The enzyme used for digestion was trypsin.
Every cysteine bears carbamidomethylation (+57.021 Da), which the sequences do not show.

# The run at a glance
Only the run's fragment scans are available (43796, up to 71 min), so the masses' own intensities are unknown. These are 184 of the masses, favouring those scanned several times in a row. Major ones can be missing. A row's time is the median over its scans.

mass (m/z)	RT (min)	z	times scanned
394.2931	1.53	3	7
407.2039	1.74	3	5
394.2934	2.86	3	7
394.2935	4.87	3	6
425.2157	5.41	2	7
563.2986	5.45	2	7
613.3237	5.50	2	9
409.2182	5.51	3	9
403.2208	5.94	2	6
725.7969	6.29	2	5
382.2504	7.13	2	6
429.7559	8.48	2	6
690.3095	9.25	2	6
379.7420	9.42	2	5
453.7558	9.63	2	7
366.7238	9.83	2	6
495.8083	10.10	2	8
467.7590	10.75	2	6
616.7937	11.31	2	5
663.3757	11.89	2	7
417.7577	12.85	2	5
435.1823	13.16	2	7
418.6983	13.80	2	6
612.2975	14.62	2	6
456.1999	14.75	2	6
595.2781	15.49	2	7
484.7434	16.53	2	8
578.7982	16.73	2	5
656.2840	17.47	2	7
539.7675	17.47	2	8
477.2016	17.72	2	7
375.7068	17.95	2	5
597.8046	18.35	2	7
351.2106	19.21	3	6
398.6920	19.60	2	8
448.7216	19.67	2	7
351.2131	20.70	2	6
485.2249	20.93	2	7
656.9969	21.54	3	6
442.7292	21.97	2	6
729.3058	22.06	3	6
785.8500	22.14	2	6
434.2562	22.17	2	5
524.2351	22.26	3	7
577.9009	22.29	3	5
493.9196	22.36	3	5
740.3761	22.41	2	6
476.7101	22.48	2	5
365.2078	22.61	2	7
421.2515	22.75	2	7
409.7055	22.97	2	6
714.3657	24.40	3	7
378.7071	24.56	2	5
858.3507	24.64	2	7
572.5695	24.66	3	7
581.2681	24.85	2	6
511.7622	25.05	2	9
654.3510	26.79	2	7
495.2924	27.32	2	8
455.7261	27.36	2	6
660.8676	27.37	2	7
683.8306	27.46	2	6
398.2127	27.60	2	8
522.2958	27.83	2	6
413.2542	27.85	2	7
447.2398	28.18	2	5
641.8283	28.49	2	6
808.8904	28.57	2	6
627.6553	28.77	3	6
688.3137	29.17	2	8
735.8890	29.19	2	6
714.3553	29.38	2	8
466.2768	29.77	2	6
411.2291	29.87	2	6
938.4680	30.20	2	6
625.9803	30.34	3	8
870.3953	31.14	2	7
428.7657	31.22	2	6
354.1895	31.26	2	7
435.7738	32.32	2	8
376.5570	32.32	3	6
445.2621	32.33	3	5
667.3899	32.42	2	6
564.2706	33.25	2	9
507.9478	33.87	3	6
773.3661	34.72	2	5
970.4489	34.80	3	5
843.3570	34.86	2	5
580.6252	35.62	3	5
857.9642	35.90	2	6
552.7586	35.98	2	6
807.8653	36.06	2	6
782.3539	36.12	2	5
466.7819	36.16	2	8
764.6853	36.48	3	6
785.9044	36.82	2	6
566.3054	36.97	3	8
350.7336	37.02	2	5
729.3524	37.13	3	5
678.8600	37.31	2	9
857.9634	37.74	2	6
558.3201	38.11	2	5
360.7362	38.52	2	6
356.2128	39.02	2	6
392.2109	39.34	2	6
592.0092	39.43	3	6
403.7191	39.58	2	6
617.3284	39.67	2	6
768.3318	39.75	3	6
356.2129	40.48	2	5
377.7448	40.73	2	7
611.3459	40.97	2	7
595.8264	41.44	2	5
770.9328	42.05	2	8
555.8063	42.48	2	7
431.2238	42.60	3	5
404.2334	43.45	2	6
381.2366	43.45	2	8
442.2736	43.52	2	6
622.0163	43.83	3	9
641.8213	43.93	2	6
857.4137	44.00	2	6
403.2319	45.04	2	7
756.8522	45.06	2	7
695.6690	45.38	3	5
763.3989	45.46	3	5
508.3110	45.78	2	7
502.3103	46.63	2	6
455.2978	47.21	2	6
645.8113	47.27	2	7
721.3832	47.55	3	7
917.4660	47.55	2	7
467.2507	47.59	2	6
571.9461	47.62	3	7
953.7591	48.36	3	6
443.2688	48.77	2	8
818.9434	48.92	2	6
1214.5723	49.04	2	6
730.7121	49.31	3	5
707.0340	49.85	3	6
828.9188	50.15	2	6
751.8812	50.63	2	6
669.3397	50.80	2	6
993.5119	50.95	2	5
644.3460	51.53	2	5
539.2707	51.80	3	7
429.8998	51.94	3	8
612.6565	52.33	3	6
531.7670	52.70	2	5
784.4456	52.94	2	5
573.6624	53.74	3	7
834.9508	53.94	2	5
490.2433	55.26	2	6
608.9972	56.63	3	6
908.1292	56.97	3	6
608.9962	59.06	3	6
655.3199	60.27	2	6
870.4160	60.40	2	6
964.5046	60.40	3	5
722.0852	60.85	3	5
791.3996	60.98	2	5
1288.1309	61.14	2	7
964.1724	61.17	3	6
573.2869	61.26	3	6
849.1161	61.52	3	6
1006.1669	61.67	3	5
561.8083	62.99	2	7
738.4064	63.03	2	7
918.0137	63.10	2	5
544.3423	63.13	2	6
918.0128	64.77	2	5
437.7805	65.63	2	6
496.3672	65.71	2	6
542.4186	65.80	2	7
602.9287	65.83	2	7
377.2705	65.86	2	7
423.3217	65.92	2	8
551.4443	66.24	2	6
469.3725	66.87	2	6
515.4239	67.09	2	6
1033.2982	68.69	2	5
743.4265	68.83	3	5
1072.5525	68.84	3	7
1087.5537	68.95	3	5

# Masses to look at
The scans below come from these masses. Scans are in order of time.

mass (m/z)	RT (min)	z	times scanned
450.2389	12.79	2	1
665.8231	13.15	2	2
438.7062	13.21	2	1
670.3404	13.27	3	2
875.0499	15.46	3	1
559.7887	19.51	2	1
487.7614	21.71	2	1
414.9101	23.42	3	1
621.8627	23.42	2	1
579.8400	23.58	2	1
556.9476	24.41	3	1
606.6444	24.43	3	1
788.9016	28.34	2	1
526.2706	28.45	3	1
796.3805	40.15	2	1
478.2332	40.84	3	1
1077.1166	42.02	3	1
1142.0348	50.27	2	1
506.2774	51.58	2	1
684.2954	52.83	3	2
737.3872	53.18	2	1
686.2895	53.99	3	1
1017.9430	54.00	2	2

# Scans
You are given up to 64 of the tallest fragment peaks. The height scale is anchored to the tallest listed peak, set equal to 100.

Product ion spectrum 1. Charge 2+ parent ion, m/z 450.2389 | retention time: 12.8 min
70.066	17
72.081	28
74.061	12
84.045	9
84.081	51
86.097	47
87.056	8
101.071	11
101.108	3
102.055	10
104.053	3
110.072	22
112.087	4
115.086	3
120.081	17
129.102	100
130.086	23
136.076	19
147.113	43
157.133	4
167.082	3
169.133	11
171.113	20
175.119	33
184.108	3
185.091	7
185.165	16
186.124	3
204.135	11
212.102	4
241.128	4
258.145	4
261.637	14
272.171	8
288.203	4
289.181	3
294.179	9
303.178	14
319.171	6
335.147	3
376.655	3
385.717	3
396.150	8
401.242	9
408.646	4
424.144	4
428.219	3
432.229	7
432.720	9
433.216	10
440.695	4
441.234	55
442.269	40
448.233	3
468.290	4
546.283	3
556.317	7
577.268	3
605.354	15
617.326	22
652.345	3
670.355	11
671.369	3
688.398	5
Ranked matches: {"QTNNPGIR": "moderate"}
Interpreted peaks: {"70.066": "imm. P", "74.061": "imm. T", "84.045": "imm. Q-NH3", "86.097": "imm. L/I", "87.056": "imm. N", "101.071": "a1", "112.087": "imm. R-NH3", "175.119": "y1", "212.102": "b2-H2O", "288.203": "y2", "441.234": "precursor-H2O 2+", "442.269": "y4", "556.317": "y5", "670.355": "y6"}

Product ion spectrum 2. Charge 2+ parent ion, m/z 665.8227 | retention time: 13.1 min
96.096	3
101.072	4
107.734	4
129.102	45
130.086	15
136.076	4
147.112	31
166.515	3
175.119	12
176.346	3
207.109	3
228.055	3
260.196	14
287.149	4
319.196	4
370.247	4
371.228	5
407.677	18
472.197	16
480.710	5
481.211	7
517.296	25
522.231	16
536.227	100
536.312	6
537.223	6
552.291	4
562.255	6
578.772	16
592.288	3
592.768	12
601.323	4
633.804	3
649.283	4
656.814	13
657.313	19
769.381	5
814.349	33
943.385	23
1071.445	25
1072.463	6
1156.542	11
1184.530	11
Ranked matches: {"FREEHDEQIK": "very strong"}
Interpreted peaks: {"101.072": "imm. Q", "129.102": "y1-H2O", "130.086": "y1-NH3", "147.112": "y1", "260.196": "y2", "287.149": "b2-NH3", "370.247": "y3-H2O", "371.228": "y3-NH3", "407.677": "b6 2+", "472.197": "b7 2+", "517.296": "y4", "536.227": "b8 2+", "562.255": "b4", "592.288": "y9 2+", "592.768": "b9 2+", "656.814": "precursor-H2O 2+", "657.313": "precursor-NH3 2+", "769.381": "y6", "814.349": "b6", "943.385": "b7", "1071.445": "b8", "1156.542": "a9", "1184.530": "b9"}

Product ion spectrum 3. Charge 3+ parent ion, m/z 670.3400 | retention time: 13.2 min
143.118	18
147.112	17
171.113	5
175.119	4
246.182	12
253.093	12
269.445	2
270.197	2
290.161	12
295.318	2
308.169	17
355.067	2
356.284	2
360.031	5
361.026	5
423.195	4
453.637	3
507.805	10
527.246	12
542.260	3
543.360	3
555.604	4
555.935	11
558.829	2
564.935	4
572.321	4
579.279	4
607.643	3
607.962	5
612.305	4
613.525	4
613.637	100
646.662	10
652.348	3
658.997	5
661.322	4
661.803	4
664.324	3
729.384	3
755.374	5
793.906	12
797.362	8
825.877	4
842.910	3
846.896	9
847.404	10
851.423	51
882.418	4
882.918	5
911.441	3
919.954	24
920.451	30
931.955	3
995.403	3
Ranked matches: {"AVHDENAEEDRKQQIVK": "very strong"}
Interpreted peaks: {"143.118": "a2", "147.112": "y1", "171.113": "b2", "246.182": "y2", "253.093": "internal HD", "290.161": "b3-H2O", "308.169": "b3", "423.195": "b4", "507.805": "y8 2+", "572.321": "y9 2+", "613.637": "y15 3+", "646.662": "y16 3+", "664.324": "precursor-H2O 3+", "729.384": "y12 2+", "793.906": "y13 2+", "825.877": "b14 2+", "842.910": "y14-NH3 2+", "851.423": "y14 2+", "882.418": "b15 2+", "882.918": "b15 2+ isotope", "911.441": "y15-NH3 2+", "919.954": "y15 2+", "920.451": "y15 2+ isotope", "931.955": "b16 2+", "995.403": "b9"}

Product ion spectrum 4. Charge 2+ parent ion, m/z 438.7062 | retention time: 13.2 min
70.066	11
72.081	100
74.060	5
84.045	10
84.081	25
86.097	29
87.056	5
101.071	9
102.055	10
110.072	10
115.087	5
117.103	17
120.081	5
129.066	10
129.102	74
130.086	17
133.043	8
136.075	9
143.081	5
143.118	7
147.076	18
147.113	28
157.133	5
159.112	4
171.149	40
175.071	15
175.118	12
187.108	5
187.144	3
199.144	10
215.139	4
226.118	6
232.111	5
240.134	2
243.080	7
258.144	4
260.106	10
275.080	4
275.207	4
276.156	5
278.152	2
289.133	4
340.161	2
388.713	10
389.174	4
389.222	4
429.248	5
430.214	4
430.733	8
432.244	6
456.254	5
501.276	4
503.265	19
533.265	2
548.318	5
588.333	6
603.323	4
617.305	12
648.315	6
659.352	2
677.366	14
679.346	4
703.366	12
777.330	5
Ranked matches: {"VCNPQMK": "strong"}
Interpreted peaks: {"70.066": "imm. P", "72.081": "imm. V", "84.045": "imm. Q-NH3", "84.081": "imm. K-NH3", "87.056": "imm. N", "101.071": "imm. Q", "129.102": "y1-H2O", "130.086": "y1-NH3", "133.043": "imm. C(cam)", "147.113": "y1", "232.111": "a2", "260.106": "b2", "278.152": "y2", "340.161": "internal NPQ", "389.174": "y6 2+", "503.265": "y4", "617.305": "y5", "777.330": "y6"}

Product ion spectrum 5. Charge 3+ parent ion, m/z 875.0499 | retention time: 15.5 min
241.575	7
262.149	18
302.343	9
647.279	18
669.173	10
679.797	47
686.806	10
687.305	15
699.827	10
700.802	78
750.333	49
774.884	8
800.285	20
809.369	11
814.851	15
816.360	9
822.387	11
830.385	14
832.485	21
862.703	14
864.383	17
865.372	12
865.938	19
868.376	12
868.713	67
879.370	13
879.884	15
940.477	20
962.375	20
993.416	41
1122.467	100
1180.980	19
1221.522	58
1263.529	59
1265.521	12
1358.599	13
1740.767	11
Ranked matches: {"NSCSNQRDSTIHVEENGQSSESR at M+2": "strong"}
Interpreted peaks: {"262.149": "y2", "679.797": "y12 2+", "700.802": "b12 2+", "750.333": "y7", "814.851": "b14 2+", "830.385": "y15 2+", "864.383": "y8", "868.376": "precursor-H2O 3+", "868.713": "precursor-NH3 3+", "879.370": "b15 2+", "962.375": "b8", "993.416": "y9", "1122.467": "y10", "1221.522": "y11", "1263.529": "b11", "1358.599": "y12"}

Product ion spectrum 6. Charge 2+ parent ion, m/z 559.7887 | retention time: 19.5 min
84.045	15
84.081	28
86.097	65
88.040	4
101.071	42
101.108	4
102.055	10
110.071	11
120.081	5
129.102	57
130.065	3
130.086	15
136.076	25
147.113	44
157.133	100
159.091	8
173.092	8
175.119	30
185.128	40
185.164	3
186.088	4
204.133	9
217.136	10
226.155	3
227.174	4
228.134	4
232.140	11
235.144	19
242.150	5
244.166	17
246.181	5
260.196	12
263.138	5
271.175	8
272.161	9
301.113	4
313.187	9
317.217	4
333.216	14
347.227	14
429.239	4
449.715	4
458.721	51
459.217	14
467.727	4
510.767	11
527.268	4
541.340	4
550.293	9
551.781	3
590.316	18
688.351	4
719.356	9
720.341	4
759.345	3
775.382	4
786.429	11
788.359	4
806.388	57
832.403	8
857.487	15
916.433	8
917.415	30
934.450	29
Ranked matches: {"ALQSENESLK": "very strong"}
Interpreted peaks: {"84.045": "imm. E-H2O", "84.081": "imm. K-NH3", "86.097": "imm. L/I", "101.071": "imm. Q", "101.108": "imm. K", "102.055": "imm. E", "129.102": "y1-H2O", "130.086": "y1-NH3", "147.113": "y1", "157.133": "a2", "185.128": "b2", "242.150": "internal LQ", "260.196": "y2", "313.187": "b3", "347.227": "y3", "458.721": "y8-H2O 2+", "459.217": "y8-NH3 2+", "467.727": "y8 2+", "590.316": "y5", "719.356": "y6", "806.388": "y7", "916.433": "y8-H2O", "917.415": "y8-NH3", "934.450": "y8"}

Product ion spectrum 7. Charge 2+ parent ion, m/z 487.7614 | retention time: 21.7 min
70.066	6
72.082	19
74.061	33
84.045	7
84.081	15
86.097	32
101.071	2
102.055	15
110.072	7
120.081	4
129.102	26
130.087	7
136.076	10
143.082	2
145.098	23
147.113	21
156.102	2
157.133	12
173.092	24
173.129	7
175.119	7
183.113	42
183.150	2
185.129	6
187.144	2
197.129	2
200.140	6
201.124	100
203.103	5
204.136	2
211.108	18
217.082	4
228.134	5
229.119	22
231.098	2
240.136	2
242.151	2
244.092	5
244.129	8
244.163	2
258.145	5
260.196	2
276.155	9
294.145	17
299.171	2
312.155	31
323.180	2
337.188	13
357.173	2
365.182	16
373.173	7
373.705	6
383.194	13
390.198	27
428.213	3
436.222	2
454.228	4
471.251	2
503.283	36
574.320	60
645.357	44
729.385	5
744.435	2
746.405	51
Ranked matches: {"EVTAALNEK": "very strong"}
Interpreted peaks: {"72.082": "imm. V", "74.061": "imm. T", "84.045": "imm. E-H2O", "84.081": "imm. K-NH3", "86.097": "imm. L/I", "102.055": "a1", "129.102": "y1-H2O", "130.087": "y1-NH3", "143.082": "internal AA", "145.098": "internal TA-CO", "147.113": "y1", "157.133": "internal AL-CO", "173.092": "internal TA", "185.129": "internal AL", "200.140": "internal LN-CO", "201.124": "a2", "211.108": "b2-H2O", "228.134": "internal LN", "229.119": "b2", "244.092": "internal NE", "244.129": "internal TAA", "258.145": "y2-H2O", "276.155": "y2", "299.171": "internal ALN", "312.155": "b3-H2O", "323.180": "y6 2+", "373.173": "y3-NH3", "373.705": "y7 2+", "383.194": "b4-H2O", "390.198": "y3", "428.213": "internal ALNE", "454.228": "b5-H2O", "503.283": "y4", "574.320": "y5", "645.357": "y6", "729.385": "y7-NH3", "746.405": "y7"}

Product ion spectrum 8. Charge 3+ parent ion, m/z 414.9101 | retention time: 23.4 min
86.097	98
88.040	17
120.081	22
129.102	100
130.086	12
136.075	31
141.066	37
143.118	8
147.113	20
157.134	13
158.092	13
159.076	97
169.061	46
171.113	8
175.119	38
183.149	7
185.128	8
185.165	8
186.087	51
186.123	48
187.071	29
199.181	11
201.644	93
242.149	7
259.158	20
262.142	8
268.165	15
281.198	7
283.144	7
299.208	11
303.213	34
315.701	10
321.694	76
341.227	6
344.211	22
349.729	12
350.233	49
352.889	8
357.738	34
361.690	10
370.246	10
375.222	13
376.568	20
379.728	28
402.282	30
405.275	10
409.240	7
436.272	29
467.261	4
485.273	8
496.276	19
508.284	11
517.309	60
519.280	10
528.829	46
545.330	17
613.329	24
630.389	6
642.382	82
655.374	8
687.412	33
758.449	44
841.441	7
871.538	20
Ranked matches: {"DAGKIAGLDVKR": "very strong"}
Interpreted peaks: {"86.097": "imm. L/I", "88.040": "a1", "143.118": "internal GL-CO", "157.134": "internal IA-CO", "158.092": "y1-NH3", "159.076": "a2", "169.061": "b2-H2O", "171.113": "internal GL", "175.119": "y1", "185.128": "internal IA", "186.123": "internal GK", "187.071": "b2", "201.644": "y3 2+", "242.149": "internal IAG", "259.158": "y4 2+", "299.208": "internal GKI", "303.213": "y2", "315.701": "y5 2+", "344.211": "y6 2+", "352.889": "y10 3+", "370.246": "internal AGKI", "376.568": "y11 3+", "379.728": "y7 2+", "402.282": "y3", "436.272": "y8 2+", "467.261": "b5-H2O", "485.273": "b5", "517.309": "y4", "528.829": "y10 2+", "613.329": "b7", "630.389": "y5", "687.412": "y6", "758.449": "y7", "841.441": "b9", "871.538": "y8"}

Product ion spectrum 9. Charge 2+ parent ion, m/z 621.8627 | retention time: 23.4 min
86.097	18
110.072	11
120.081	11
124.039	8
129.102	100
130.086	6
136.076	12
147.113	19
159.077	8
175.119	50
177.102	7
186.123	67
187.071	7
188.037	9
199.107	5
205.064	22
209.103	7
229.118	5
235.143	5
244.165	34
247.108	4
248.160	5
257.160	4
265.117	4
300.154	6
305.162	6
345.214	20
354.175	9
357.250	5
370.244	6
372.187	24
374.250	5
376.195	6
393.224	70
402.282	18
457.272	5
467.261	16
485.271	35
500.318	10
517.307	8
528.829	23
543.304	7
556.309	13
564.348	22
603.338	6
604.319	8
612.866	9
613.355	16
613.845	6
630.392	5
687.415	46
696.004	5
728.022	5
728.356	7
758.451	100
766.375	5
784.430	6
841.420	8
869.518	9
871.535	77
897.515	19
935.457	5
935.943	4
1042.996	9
The same neutral mass as scan 8, in a different charge state and at about the same time. Shared peaks include scan 8's y1, y3, y4, y5, y6, y7, y8 and y10 2+.
Ranked matches: {"DAGKIAGLDVKR": "very strong"}
Interpreted peaks: {"86.097": "imm. L/I", "159.077": "a2", "175.119": "y1", "186.123": "internal GK", "187.071": "b2", "229.118": "internal LD", "257.160": "internal AGK", "354.175": "b4-H2O", "370.244": "internal AGKI", "372.187": "b4", "402.282": "y3", "467.261": "b5-H2O", "485.271": "b5", "500.318": "y9 2+", "517.307": "y4", "528.829": "y10 2+", "556.309": "b6", "564.348": "y11 2+", "630.392": "y5", "687.415": "y6", "758.451": "y7", "871.535": "y8"}

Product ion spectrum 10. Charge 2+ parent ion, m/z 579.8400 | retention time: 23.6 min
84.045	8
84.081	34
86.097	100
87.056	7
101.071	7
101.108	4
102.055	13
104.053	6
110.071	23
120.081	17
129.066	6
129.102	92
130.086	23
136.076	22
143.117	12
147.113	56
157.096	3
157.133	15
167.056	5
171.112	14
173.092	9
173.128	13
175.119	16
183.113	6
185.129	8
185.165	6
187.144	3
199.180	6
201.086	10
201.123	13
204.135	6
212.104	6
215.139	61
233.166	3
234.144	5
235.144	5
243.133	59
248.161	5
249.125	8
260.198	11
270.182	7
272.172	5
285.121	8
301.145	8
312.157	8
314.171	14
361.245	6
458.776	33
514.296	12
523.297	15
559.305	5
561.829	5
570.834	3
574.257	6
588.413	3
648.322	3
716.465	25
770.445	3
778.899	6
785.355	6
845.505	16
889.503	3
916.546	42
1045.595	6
Ranked matches: {"LEAEGAKVTLK": "very strong"}
Interpreted peaks: {"84.045": "imm. E-H2O", "84.081": "imm. K-NH3", "86.097": "imm. L/I", "101.071": "internal GA-CO", "101.108": "imm. K", "102.055": "imm. E", "129.066": "internal GA", "129.102": "y1-H2O", "130.086": "y1-NH3", "147.113": "y1", "173.092": "internal EA-CO", "173.128": "internal VT-CO", "183.113": "internal VT-H2O", "201.086": "internal EA", "201.123": "internal VT", "215.139": "a2", "243.133": "b2", "260.198": "y2", "314.171": "b3", "361.245": "y3", "458.776": "y9 2+", "514.296": "y10-H2O 2+", "523.297": "y10 2+", "570.834": "precursor-H2O 2+", "588.413": "y5", "716.465": "y7", "845.505": "y8", "916.546": "y9", "1045.595": "y10"}

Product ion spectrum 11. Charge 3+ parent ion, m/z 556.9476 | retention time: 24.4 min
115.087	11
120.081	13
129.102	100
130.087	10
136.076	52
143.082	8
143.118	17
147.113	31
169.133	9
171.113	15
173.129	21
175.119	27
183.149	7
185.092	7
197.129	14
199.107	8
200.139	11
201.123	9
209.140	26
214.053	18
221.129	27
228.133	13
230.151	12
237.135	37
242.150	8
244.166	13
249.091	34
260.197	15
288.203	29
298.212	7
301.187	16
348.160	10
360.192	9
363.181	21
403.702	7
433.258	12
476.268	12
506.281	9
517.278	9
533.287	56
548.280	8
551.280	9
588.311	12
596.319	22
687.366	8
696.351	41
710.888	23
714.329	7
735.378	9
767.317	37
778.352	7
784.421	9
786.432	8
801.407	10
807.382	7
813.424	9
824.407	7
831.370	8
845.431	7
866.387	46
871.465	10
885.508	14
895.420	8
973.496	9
Ranked matches: {"KLTKDDGSQYGLGMR": "strong"}
Interpreted peaks: {"136.076": "imm. Y", "175.119": "y1", "228.133": "internal GLG", "363.181": "y3", "476.268": "y4", "533.287": "y5", "551.280": "precursor-NH3 3+", "696.351": "y6", "714.329": "y13 2+", "807.382": "y7-NH3", "824.407": "y7", "845.431": "b8", "973.496": "b9"}

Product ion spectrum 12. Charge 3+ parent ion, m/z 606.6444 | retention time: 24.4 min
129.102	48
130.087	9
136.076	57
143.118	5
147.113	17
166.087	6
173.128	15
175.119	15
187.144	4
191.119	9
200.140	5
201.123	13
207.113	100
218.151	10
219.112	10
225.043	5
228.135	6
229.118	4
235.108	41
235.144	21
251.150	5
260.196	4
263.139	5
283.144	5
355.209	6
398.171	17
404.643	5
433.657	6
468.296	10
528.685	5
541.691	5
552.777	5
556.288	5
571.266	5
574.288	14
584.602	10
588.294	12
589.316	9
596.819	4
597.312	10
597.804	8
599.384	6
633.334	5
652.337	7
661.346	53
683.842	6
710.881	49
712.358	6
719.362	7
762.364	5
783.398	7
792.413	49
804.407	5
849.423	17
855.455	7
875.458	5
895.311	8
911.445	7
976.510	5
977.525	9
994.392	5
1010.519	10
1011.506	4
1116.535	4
Ranked matches: {"SFYVGSSIKHEDIHAK": "very strong"}
Interpreted peaks: {"129.102": "y1-H2O", "130.087": "y1-NH3", "136.076": "imm. Y", "147.113": "y1", "200.140": "y2-H2O", "201.123": "y2-NH3", "207.113": "a2", "218.151": "y2", "229.118": "internal DI", "235.108": "b2", "235.144": "internal YV-CO", "251.150": "internal IH", "263.139": "internal YV", "355.209": "y3", "398.171": "b3", "468.296": "y4", "589.316": "y10 2+", "652.337": "y12-H2O 2+", "661.346": "y12 2+", "710.881": "y13 2+", "712.358": "y6", "792.413": "y14 2+", "849.423": "y7", "977.525": "y8"}

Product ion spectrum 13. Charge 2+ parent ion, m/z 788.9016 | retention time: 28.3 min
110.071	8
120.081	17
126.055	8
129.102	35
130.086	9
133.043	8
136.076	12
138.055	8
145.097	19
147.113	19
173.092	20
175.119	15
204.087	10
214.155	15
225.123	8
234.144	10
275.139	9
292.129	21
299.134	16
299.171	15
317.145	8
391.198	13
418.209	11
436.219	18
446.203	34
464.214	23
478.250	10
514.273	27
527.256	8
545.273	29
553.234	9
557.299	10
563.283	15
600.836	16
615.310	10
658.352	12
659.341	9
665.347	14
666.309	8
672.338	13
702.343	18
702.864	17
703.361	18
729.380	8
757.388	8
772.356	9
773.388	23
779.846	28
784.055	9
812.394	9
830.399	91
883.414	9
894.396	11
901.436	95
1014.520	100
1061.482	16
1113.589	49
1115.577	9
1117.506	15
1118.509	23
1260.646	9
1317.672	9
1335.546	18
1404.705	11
Ranked matches: {"TASGFVLAGASHETTK": "very strong"}
Interpreted peaks: {"110.071": "imm. H", "120.081": "imm. F", "129.102": "y1-H2O", "130.086": "y1-NH3", "145.097": "a2", "147.113": "y1", "173.092": "b2", "292.129": "internal SGF", "299.134": "b4-H2O", "317.145": "b4", "391.198": "internal SGFV", "436.219": "a5", "446.203": "b5-H2O", "464.214": "b5", "478.250": "y4", "545.273": "b6-H2O", "557.299": "y11 2+", "563.283": "b6", "615.310": "y5", "658.352": "b7-H2O", "659.341": "y13 2+", "702.343": "y6", "702.864": "y14 2+", "703.361": "y14 2+ isotope", "812.394": "y8-H2O", "830.399": "y8", "901.436": "y9", "1014.520": "y10", "1113.589": "y11", "1260.646": "y12", "1317.672": "y13", "1404.705": "y14"}

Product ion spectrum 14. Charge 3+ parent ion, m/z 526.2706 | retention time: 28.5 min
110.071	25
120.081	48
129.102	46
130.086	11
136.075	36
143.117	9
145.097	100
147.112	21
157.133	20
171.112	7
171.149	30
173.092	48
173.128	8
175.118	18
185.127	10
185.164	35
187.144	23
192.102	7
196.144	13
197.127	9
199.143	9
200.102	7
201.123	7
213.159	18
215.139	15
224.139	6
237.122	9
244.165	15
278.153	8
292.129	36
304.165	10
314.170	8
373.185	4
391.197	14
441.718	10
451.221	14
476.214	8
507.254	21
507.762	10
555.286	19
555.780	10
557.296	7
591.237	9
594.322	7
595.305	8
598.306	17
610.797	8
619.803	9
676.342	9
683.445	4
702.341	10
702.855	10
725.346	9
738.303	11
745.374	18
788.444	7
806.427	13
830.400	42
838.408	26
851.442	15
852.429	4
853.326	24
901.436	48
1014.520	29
The same neutral mass as scan 13, in a different charge state and at about the same time. Shared peaks include scan 13's b2, y1, y6, y8, y9, y10, y11 2+ and y14 2+.
Ranked matches: {"TASGFVLAGASHETTK": "strong"}
Interpreted peaks: {"110.071": "imm. H", "120.081": "imm. F", "129.102": "y1-H2O", "130.086": "y1-NH3", "145.097": "a2", "147.112": "y1", "173.092": "b2", "200.102": "internal AGA", "292.129": "internal SGF", "304.165": "internal GFV", "391.197": "internal SGFV", "451.221": "y9 2+", "507.762": "y10 2+", "557.296": "y11 2+", "702.341": "y6", "702.855": "y14 2+", "830.400": "y8", "901.436": "y9", "1014.520": "y10"}

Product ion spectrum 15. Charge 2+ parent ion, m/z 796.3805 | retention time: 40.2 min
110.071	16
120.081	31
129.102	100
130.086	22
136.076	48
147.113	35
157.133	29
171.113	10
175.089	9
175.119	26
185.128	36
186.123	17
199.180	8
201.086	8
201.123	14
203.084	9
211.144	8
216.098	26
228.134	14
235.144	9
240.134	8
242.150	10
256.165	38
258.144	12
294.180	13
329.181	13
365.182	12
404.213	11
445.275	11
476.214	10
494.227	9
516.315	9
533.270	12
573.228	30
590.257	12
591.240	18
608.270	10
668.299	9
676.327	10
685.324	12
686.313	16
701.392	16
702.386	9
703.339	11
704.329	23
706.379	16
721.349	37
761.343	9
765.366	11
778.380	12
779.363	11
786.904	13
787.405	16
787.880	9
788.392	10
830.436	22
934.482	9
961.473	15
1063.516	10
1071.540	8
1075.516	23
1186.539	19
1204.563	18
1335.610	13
Ranked matches: {"ALAMENMEANAGLQK at M+1": "strong"}
Interpreted peaks: {"129.102": "y1-H2O", "130.086": "y1-NH3", "147.113": "y1", "157.133": "a2", "185.128": "b2", "242.150": "internal AGL", "256.165": "b3", "258.144": "y2-NH3", "445.275": "y4", "516.315": "y5", "668.299": "y12 2+", "701.392": "y7", "830.436": "y8", "961.473": "y9", "1075.516": "y10", "1186.539": "y11-H2O", "1204.563": "y11", "1335.610": "y12"}

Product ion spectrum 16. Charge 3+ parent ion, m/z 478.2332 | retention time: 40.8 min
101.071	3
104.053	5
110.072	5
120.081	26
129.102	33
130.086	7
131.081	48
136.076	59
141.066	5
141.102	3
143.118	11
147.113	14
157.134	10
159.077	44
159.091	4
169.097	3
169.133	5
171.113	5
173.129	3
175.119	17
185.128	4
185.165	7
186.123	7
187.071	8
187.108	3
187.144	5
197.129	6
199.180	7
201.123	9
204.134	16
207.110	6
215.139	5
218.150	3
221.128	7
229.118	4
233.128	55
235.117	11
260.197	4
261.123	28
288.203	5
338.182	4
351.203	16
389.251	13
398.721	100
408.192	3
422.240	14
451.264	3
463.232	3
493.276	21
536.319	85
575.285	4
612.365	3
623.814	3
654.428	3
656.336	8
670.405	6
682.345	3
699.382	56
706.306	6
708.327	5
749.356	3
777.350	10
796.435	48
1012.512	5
Ranked matches: {"DAPHLDGAYAAFGK": "very strong"}
Interpreted peaks: {"110.072": "imm. H", "120.081": "imm. F", "129.102": "y1-H2O", "130.086": "y1-NH3", "136.076": "imm. Y", "147.113": "y1", "159.077": "a2", "186.123": "y2-H2O", "187.071": "b2", "187.108": "y2-NH3", "204.134": "y2", "351.203": "y3", "422.240": "y4", "463.232": "internal PHLD", "493.276": "y5", "575.285": "y11 2+", "623.814": "y12 2+", "656.336": "y6", "706.306": "b7", "749.356": "a8", "777.350": "b8", "1012.512": "y10"}

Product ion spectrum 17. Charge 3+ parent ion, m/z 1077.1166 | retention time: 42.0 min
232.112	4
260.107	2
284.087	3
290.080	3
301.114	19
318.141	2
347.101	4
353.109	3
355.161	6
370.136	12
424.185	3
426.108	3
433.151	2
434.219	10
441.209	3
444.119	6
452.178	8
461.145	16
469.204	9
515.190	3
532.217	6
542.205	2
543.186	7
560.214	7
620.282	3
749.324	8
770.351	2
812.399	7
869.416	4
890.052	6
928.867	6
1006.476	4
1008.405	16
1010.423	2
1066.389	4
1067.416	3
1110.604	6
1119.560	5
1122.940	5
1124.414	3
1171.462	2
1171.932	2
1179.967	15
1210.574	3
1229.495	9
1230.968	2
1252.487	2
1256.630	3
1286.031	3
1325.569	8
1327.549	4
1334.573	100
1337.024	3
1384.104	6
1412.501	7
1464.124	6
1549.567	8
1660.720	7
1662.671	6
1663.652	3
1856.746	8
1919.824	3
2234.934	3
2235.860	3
Ranked matches: {"NGECVPLVNLCDGHLHCEDGSDEADCVR at M+2": "very strong"}
Interpreted peaks: {"232.112": "internal CV-CO", "260.107": "internal CV", "284.087": "b3-NH3", "290.080": "internal EC", "301.114": "b3", "347.101": "internal GEC", "433.151": "a4", "434.219": "y3", "444.119": "b4-NH3", "461.145": "b4", "532.217": "y4-NH3", "542.205": "b5-H2O", "543.186": "b5-NH3", "560.214": "b5", "620.282": "y5", "749.324": "y6", "770.351": "b7", "869.416": "b8", "928.867": "y16 2+", "1008.405": "y9", "1066.389": "y18 2+", "1122.940": "y19 2+", "1171.462": "y20-NH3 2+", "1179.967": "y20 2+", "1229.495": "y21 2+", "1252.487": "y11", "1286.031": "y22 2+", "1325.569": "y23-H2O 2+", "1334.573": "y23 2+", "1384.104": "y24 2+", "1412.501": "y12", "1464.124": "y25 2+", "1549.567": "y13", "1856.746": "y16"}

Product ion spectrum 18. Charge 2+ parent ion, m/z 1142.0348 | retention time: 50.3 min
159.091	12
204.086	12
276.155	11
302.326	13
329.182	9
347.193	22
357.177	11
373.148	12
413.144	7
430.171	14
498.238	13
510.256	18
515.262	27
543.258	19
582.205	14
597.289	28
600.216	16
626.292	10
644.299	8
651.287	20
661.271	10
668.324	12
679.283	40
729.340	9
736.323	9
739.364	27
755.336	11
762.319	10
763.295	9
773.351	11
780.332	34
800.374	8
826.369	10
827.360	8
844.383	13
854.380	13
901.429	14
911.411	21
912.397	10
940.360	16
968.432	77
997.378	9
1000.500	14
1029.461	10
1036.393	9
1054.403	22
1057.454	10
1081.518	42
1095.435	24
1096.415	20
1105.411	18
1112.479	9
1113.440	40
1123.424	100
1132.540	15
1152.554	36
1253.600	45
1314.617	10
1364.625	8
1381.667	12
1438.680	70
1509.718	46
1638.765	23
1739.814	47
Ranked matches: {"WGEGITEAGQTALGGDAASYAEK at M+1": "very strong"}
Interpreted peaks: {"159.091": "imm. W", "276.155": "y2", "329.182": "y3-H2O", "347.193": "y3", "357.177": "internal GEGI", "373.148": "b3", "430.171": "b4", "510.256": "y4", "515.262": "a5", "543.258": "b5", "597.289": "y5", "626.292": "b6-H2O", "644.299": "b6", "668.324": "y6", "739.364": "y7", "755.336": "b7-H2O", "773.351": "b7", "826.369": "b8-H2O", "844.383": "b8", "854.380": "y8", "911.411": "y9", "968.432": "y10", "1029.461": "b10", "1081.518": "y11", "1132.540": "precursor-H2O 2+", "1152.554": "y12", "1253.600": "y13", "1314.617": "b13", "1364.625": "y14-NH3", "1381.667": "y14", "1438.680": "y15", "1509.718": "y16", "1638.765": "y17", "1739.814": "y18"}

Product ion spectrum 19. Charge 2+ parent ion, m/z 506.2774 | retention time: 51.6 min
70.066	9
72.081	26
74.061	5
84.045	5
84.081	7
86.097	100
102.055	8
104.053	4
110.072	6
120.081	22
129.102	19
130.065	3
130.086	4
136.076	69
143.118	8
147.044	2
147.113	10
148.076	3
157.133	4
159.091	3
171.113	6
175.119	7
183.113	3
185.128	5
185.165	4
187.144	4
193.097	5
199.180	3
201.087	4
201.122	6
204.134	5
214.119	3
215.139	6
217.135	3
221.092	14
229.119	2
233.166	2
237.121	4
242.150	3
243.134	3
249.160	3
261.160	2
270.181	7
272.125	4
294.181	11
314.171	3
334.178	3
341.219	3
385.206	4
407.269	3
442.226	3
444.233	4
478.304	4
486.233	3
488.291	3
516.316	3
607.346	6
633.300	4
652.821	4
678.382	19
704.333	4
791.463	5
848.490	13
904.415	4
Ranked matches: {"YGIAEALFK": "very strong"}
Interpreted peaks: {"84.045": "imm. E-H2O", "84.081": "imm. K-NH3", "86.097": "imm. L/I", "102.055": "imm. E", "120.081": "imm. F", "129.102": "y1-H2O", "130.086": "y1-NH3", "136.076": "imm. Y", "143.118": "internal GI-CO", "147.113": "y1", "157.133": "internal IA-CO", "171.113": "internal GI", "185.128": "internal IA", "193.097": "a2", "201.087": "internal AE", "221.092": "b2", "233.166": "internal LF-CO", "242.150": "internal GIA", "261.160": "internal LF", "272.125": "internal AEA", "294.181": "y2", "314.171": "internal IAE", "334.178": "b3", "385.206": "internal IAEA", "407.269": "y3", "478.304": "y4", "607.346": "y5", "678.382": "y6", "791.463": "y7", "848.490": "y8"}

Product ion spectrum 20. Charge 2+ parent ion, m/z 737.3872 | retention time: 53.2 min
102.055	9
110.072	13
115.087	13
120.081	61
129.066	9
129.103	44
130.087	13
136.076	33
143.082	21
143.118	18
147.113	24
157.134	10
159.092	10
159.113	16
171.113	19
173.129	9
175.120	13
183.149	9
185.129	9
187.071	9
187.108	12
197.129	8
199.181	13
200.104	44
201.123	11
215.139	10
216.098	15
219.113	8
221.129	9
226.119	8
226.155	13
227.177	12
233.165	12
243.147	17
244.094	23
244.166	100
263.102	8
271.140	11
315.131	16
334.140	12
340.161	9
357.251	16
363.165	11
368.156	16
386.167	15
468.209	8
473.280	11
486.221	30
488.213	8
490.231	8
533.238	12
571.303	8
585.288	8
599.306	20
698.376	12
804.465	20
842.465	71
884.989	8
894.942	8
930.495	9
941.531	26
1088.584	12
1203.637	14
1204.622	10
Ranked matches: {"AAGADFVGAEDLIPK": "strong"}
Interpreted peaks: {"102.055": "imm. E", "115.087": "a2", "120.081": "imm. F", "129.066": "internal AG", "129.103": "y1-H2O", "130.087": "y1-NH3", "143.082": "b2", "147.113": "y1", "187.071": "internal AD", "199.181": "internal LI-CO", "200.104": "b3", "226.155": "y2-H2O", "227.177": "internal LI", "243.147": "a4", "244.094": "internal GAD", "244.166": "y2", "263.102": "internal DF", "271.140": "b4", "315.131": "internal AGAD", "334.140": "internal ADF", "357.251": "y3", "368.156": "b5-H2O", "386.167": "b5", "533.238": "b6", "842.465": "y8", "941.531": "y9", "1203.637": "y11"}

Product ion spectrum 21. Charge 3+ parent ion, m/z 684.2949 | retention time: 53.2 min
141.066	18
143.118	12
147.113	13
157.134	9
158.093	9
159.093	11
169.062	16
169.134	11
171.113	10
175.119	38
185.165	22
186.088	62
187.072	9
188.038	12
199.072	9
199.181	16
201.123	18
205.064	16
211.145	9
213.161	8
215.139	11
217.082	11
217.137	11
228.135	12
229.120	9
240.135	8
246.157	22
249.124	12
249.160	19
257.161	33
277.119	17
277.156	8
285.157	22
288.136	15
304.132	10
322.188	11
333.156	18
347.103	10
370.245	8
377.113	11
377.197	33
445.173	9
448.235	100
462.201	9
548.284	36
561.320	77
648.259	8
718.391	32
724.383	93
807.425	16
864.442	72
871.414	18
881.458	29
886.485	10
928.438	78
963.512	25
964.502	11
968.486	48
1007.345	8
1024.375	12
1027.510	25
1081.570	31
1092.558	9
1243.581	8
Ranked matches: {"ANFEGECSEVGM(ox)YLAMAR": "very strong"}
Interpreted peaks: {"158.093": "a2", "169.062": "b2-NH3", "175.119": "y1", "186.088": "b2", "187.072": "internal EG", "199.072": "internal SE-H2O", "201.123": "internal EV-CO", "205.064": "internal GM(ox)", "217.082": "internal SE", "229.120": "internal EV", "246.157": "y2", "249.124": "internal FE-CO", "249.160": "internal YL-CO", "277.119": "internal FE", "277.156": "internal YL", "304.132": "internal VGM(ox)", "333.156": "b3", "347.103": "internal GEC", "377.113": "internal ECS", "377.197": "y3", "445.173": "b4-NH3", "448.235": "y4", "462.201": "b4", "561.320": "y5", "648.259": "b6", "724.383": "y6", "807.425": "y7-CH4SO", "864.442": "y8-CH4SO", "871.414": "y7", "928.438": "y8", "963.512": "y9-CH4SO", "1007.345": "b9-NH3", "1024.375": "b9", "1027.510": "y9", "1092.558": "y10-CH4SO", "1243.581": "y11"}

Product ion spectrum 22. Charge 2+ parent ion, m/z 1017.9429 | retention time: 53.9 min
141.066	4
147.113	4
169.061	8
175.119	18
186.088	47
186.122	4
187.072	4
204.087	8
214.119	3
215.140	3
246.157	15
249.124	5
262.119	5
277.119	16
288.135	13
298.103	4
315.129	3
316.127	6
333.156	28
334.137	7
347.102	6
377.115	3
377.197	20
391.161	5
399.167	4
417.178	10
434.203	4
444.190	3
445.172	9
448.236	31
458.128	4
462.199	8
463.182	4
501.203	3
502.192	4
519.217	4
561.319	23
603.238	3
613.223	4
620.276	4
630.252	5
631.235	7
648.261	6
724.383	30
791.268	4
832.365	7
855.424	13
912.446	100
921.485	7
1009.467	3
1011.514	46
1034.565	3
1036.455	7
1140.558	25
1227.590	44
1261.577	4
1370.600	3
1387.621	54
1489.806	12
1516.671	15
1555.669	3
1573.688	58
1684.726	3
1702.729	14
Relative to scan 21, the neutral mass is about 15.99 Da lighter. The peaks in common include that scan's b4, b6, y1, y2, y3, y4, y5 and y6. Shifted by that mass: that scan's y7 to 855.424, y8 to 912.446, y9 to 1011.514, y11 to 1227.590.
Ranked matches: {"ANFEGECSEVGMYLAMAR": "very strong"}
Interpreted peaks: {"169.061": "b2-NH3", "175.119": "y1", "186.088": "b2", "187.072": "internal EG", "246.157": "y2", "249.124": "internal FE-CO", "262.119": "internal NF", "277.119": "internal FE", "316.127": "b3-NH3", "333.156": "b3", "347.102": "internal GEC", "377.115": "internal ECS", "377.197": "y3", "391.161": "internal NFE", "434.203": "a4", "444.190": "b4-H2O", "445.172": "b4-NH3", "448.236": "y4", "462.199": "b4", "463.182": "internal FEGE", "502.192": "b5-NH3", "519.217": "b5", "561.319": "y5", "630.252": "b6-H2O", "631.235": "b6-NH3", "648.261": "b6", "724.383": "y6", "791.268": "b7-NH3", "855.424": "y7", "912.446": "y8", "1011.514": "y9", "1140.558": "y10", "1227.590": "y11", "1370.600": "y12-NH3", "1387.621": "y12", "1516.671": "y13", "1555.669": "y14-H2O", "1573.688": "y14", "1684.726": "y15-H2O", "1702.729": "y15"}

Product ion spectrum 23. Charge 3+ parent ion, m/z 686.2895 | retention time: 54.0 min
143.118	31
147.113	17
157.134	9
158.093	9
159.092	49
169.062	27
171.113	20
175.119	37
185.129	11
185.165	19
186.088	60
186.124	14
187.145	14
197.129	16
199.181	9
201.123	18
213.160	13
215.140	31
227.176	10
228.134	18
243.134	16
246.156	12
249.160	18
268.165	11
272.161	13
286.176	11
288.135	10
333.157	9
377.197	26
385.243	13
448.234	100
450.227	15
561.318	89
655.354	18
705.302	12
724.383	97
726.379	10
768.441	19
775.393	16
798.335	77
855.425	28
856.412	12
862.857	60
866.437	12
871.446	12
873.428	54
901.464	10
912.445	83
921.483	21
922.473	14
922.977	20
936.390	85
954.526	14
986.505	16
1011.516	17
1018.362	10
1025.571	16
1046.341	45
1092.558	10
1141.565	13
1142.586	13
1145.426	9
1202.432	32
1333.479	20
Relative to scan 22, this peptide measures about 21.98 Da heavier. The peaks in common include scan 22's y2, y3, y4, y5, y6, y7, y8 and y9.
Ranked matches: {"ANFEGECSEVGMYLAMAR + a sodium ion in place of a proton (+21.982 Da) (site open)": "strong"}
Interpreted peaks: {"157.134": "internal LA-CO", "158.093": "a2", "169.062": "b2-NH3", "175.119": "y1", "185.129": "internal LA", "186.088": "b2", "246.156": "y2", "333.157": "b3", "377.197": "y3", "448.234": "y4", "561.318": "y5", "705.302": "y12 2+", "724.383": "y6", "798.335": "y14 2+", "855.425": "y7", "862.857": "y15 2+", "912.445": "y8", "936.390": "y16 2+", "1011.516": "y9", "1018.362": "a9", "1046.341": "b9", "1145.426": "b10", "1202.432": "b11", "1333.479": "b12"}

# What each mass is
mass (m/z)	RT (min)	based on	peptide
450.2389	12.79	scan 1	QTNNPGIR (uncertain)
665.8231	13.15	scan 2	FREEHDEQIK
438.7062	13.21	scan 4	VCNPQMK
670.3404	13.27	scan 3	AVHDENAEEDRKQQIVK
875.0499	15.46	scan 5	NSCSNQRDSTIHVEENGQSSESR at M+2
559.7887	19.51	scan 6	ALQSENESLK
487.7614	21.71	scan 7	EVTAALNEK
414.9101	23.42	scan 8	DAGKIAGLDVKR
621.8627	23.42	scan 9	DAGKIAGLDVKR
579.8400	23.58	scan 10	LEAEGAKVTLK
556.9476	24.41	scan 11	KLTKDDGSQYGLGMR
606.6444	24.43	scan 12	SFYVGSSIKHEDIHAK
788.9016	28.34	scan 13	TASGFVLAGASHETTK
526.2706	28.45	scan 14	TASGFVLAGASHETTK
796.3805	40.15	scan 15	ALAMENMEANAGLQK at M+1
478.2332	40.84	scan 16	DAPHLDGAYAAFGK
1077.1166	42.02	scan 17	NGECVPLVNLCDGHLHCEDGSDEADCVR at M+2
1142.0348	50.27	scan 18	WGEGITEAGQTALGGDAASYAEK at M+1
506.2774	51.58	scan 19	YGIAEALFK
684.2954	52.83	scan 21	ANFEGECSEVGM(ox)YLAMAR
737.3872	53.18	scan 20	AAGADFVGAEDLIPK
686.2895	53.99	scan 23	ANFEGECSEVGMYLAMAR + a sodium ion in place of a proton (+21.982 Da) (site open)
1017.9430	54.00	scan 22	ANFEGECSEVGMYLAMAR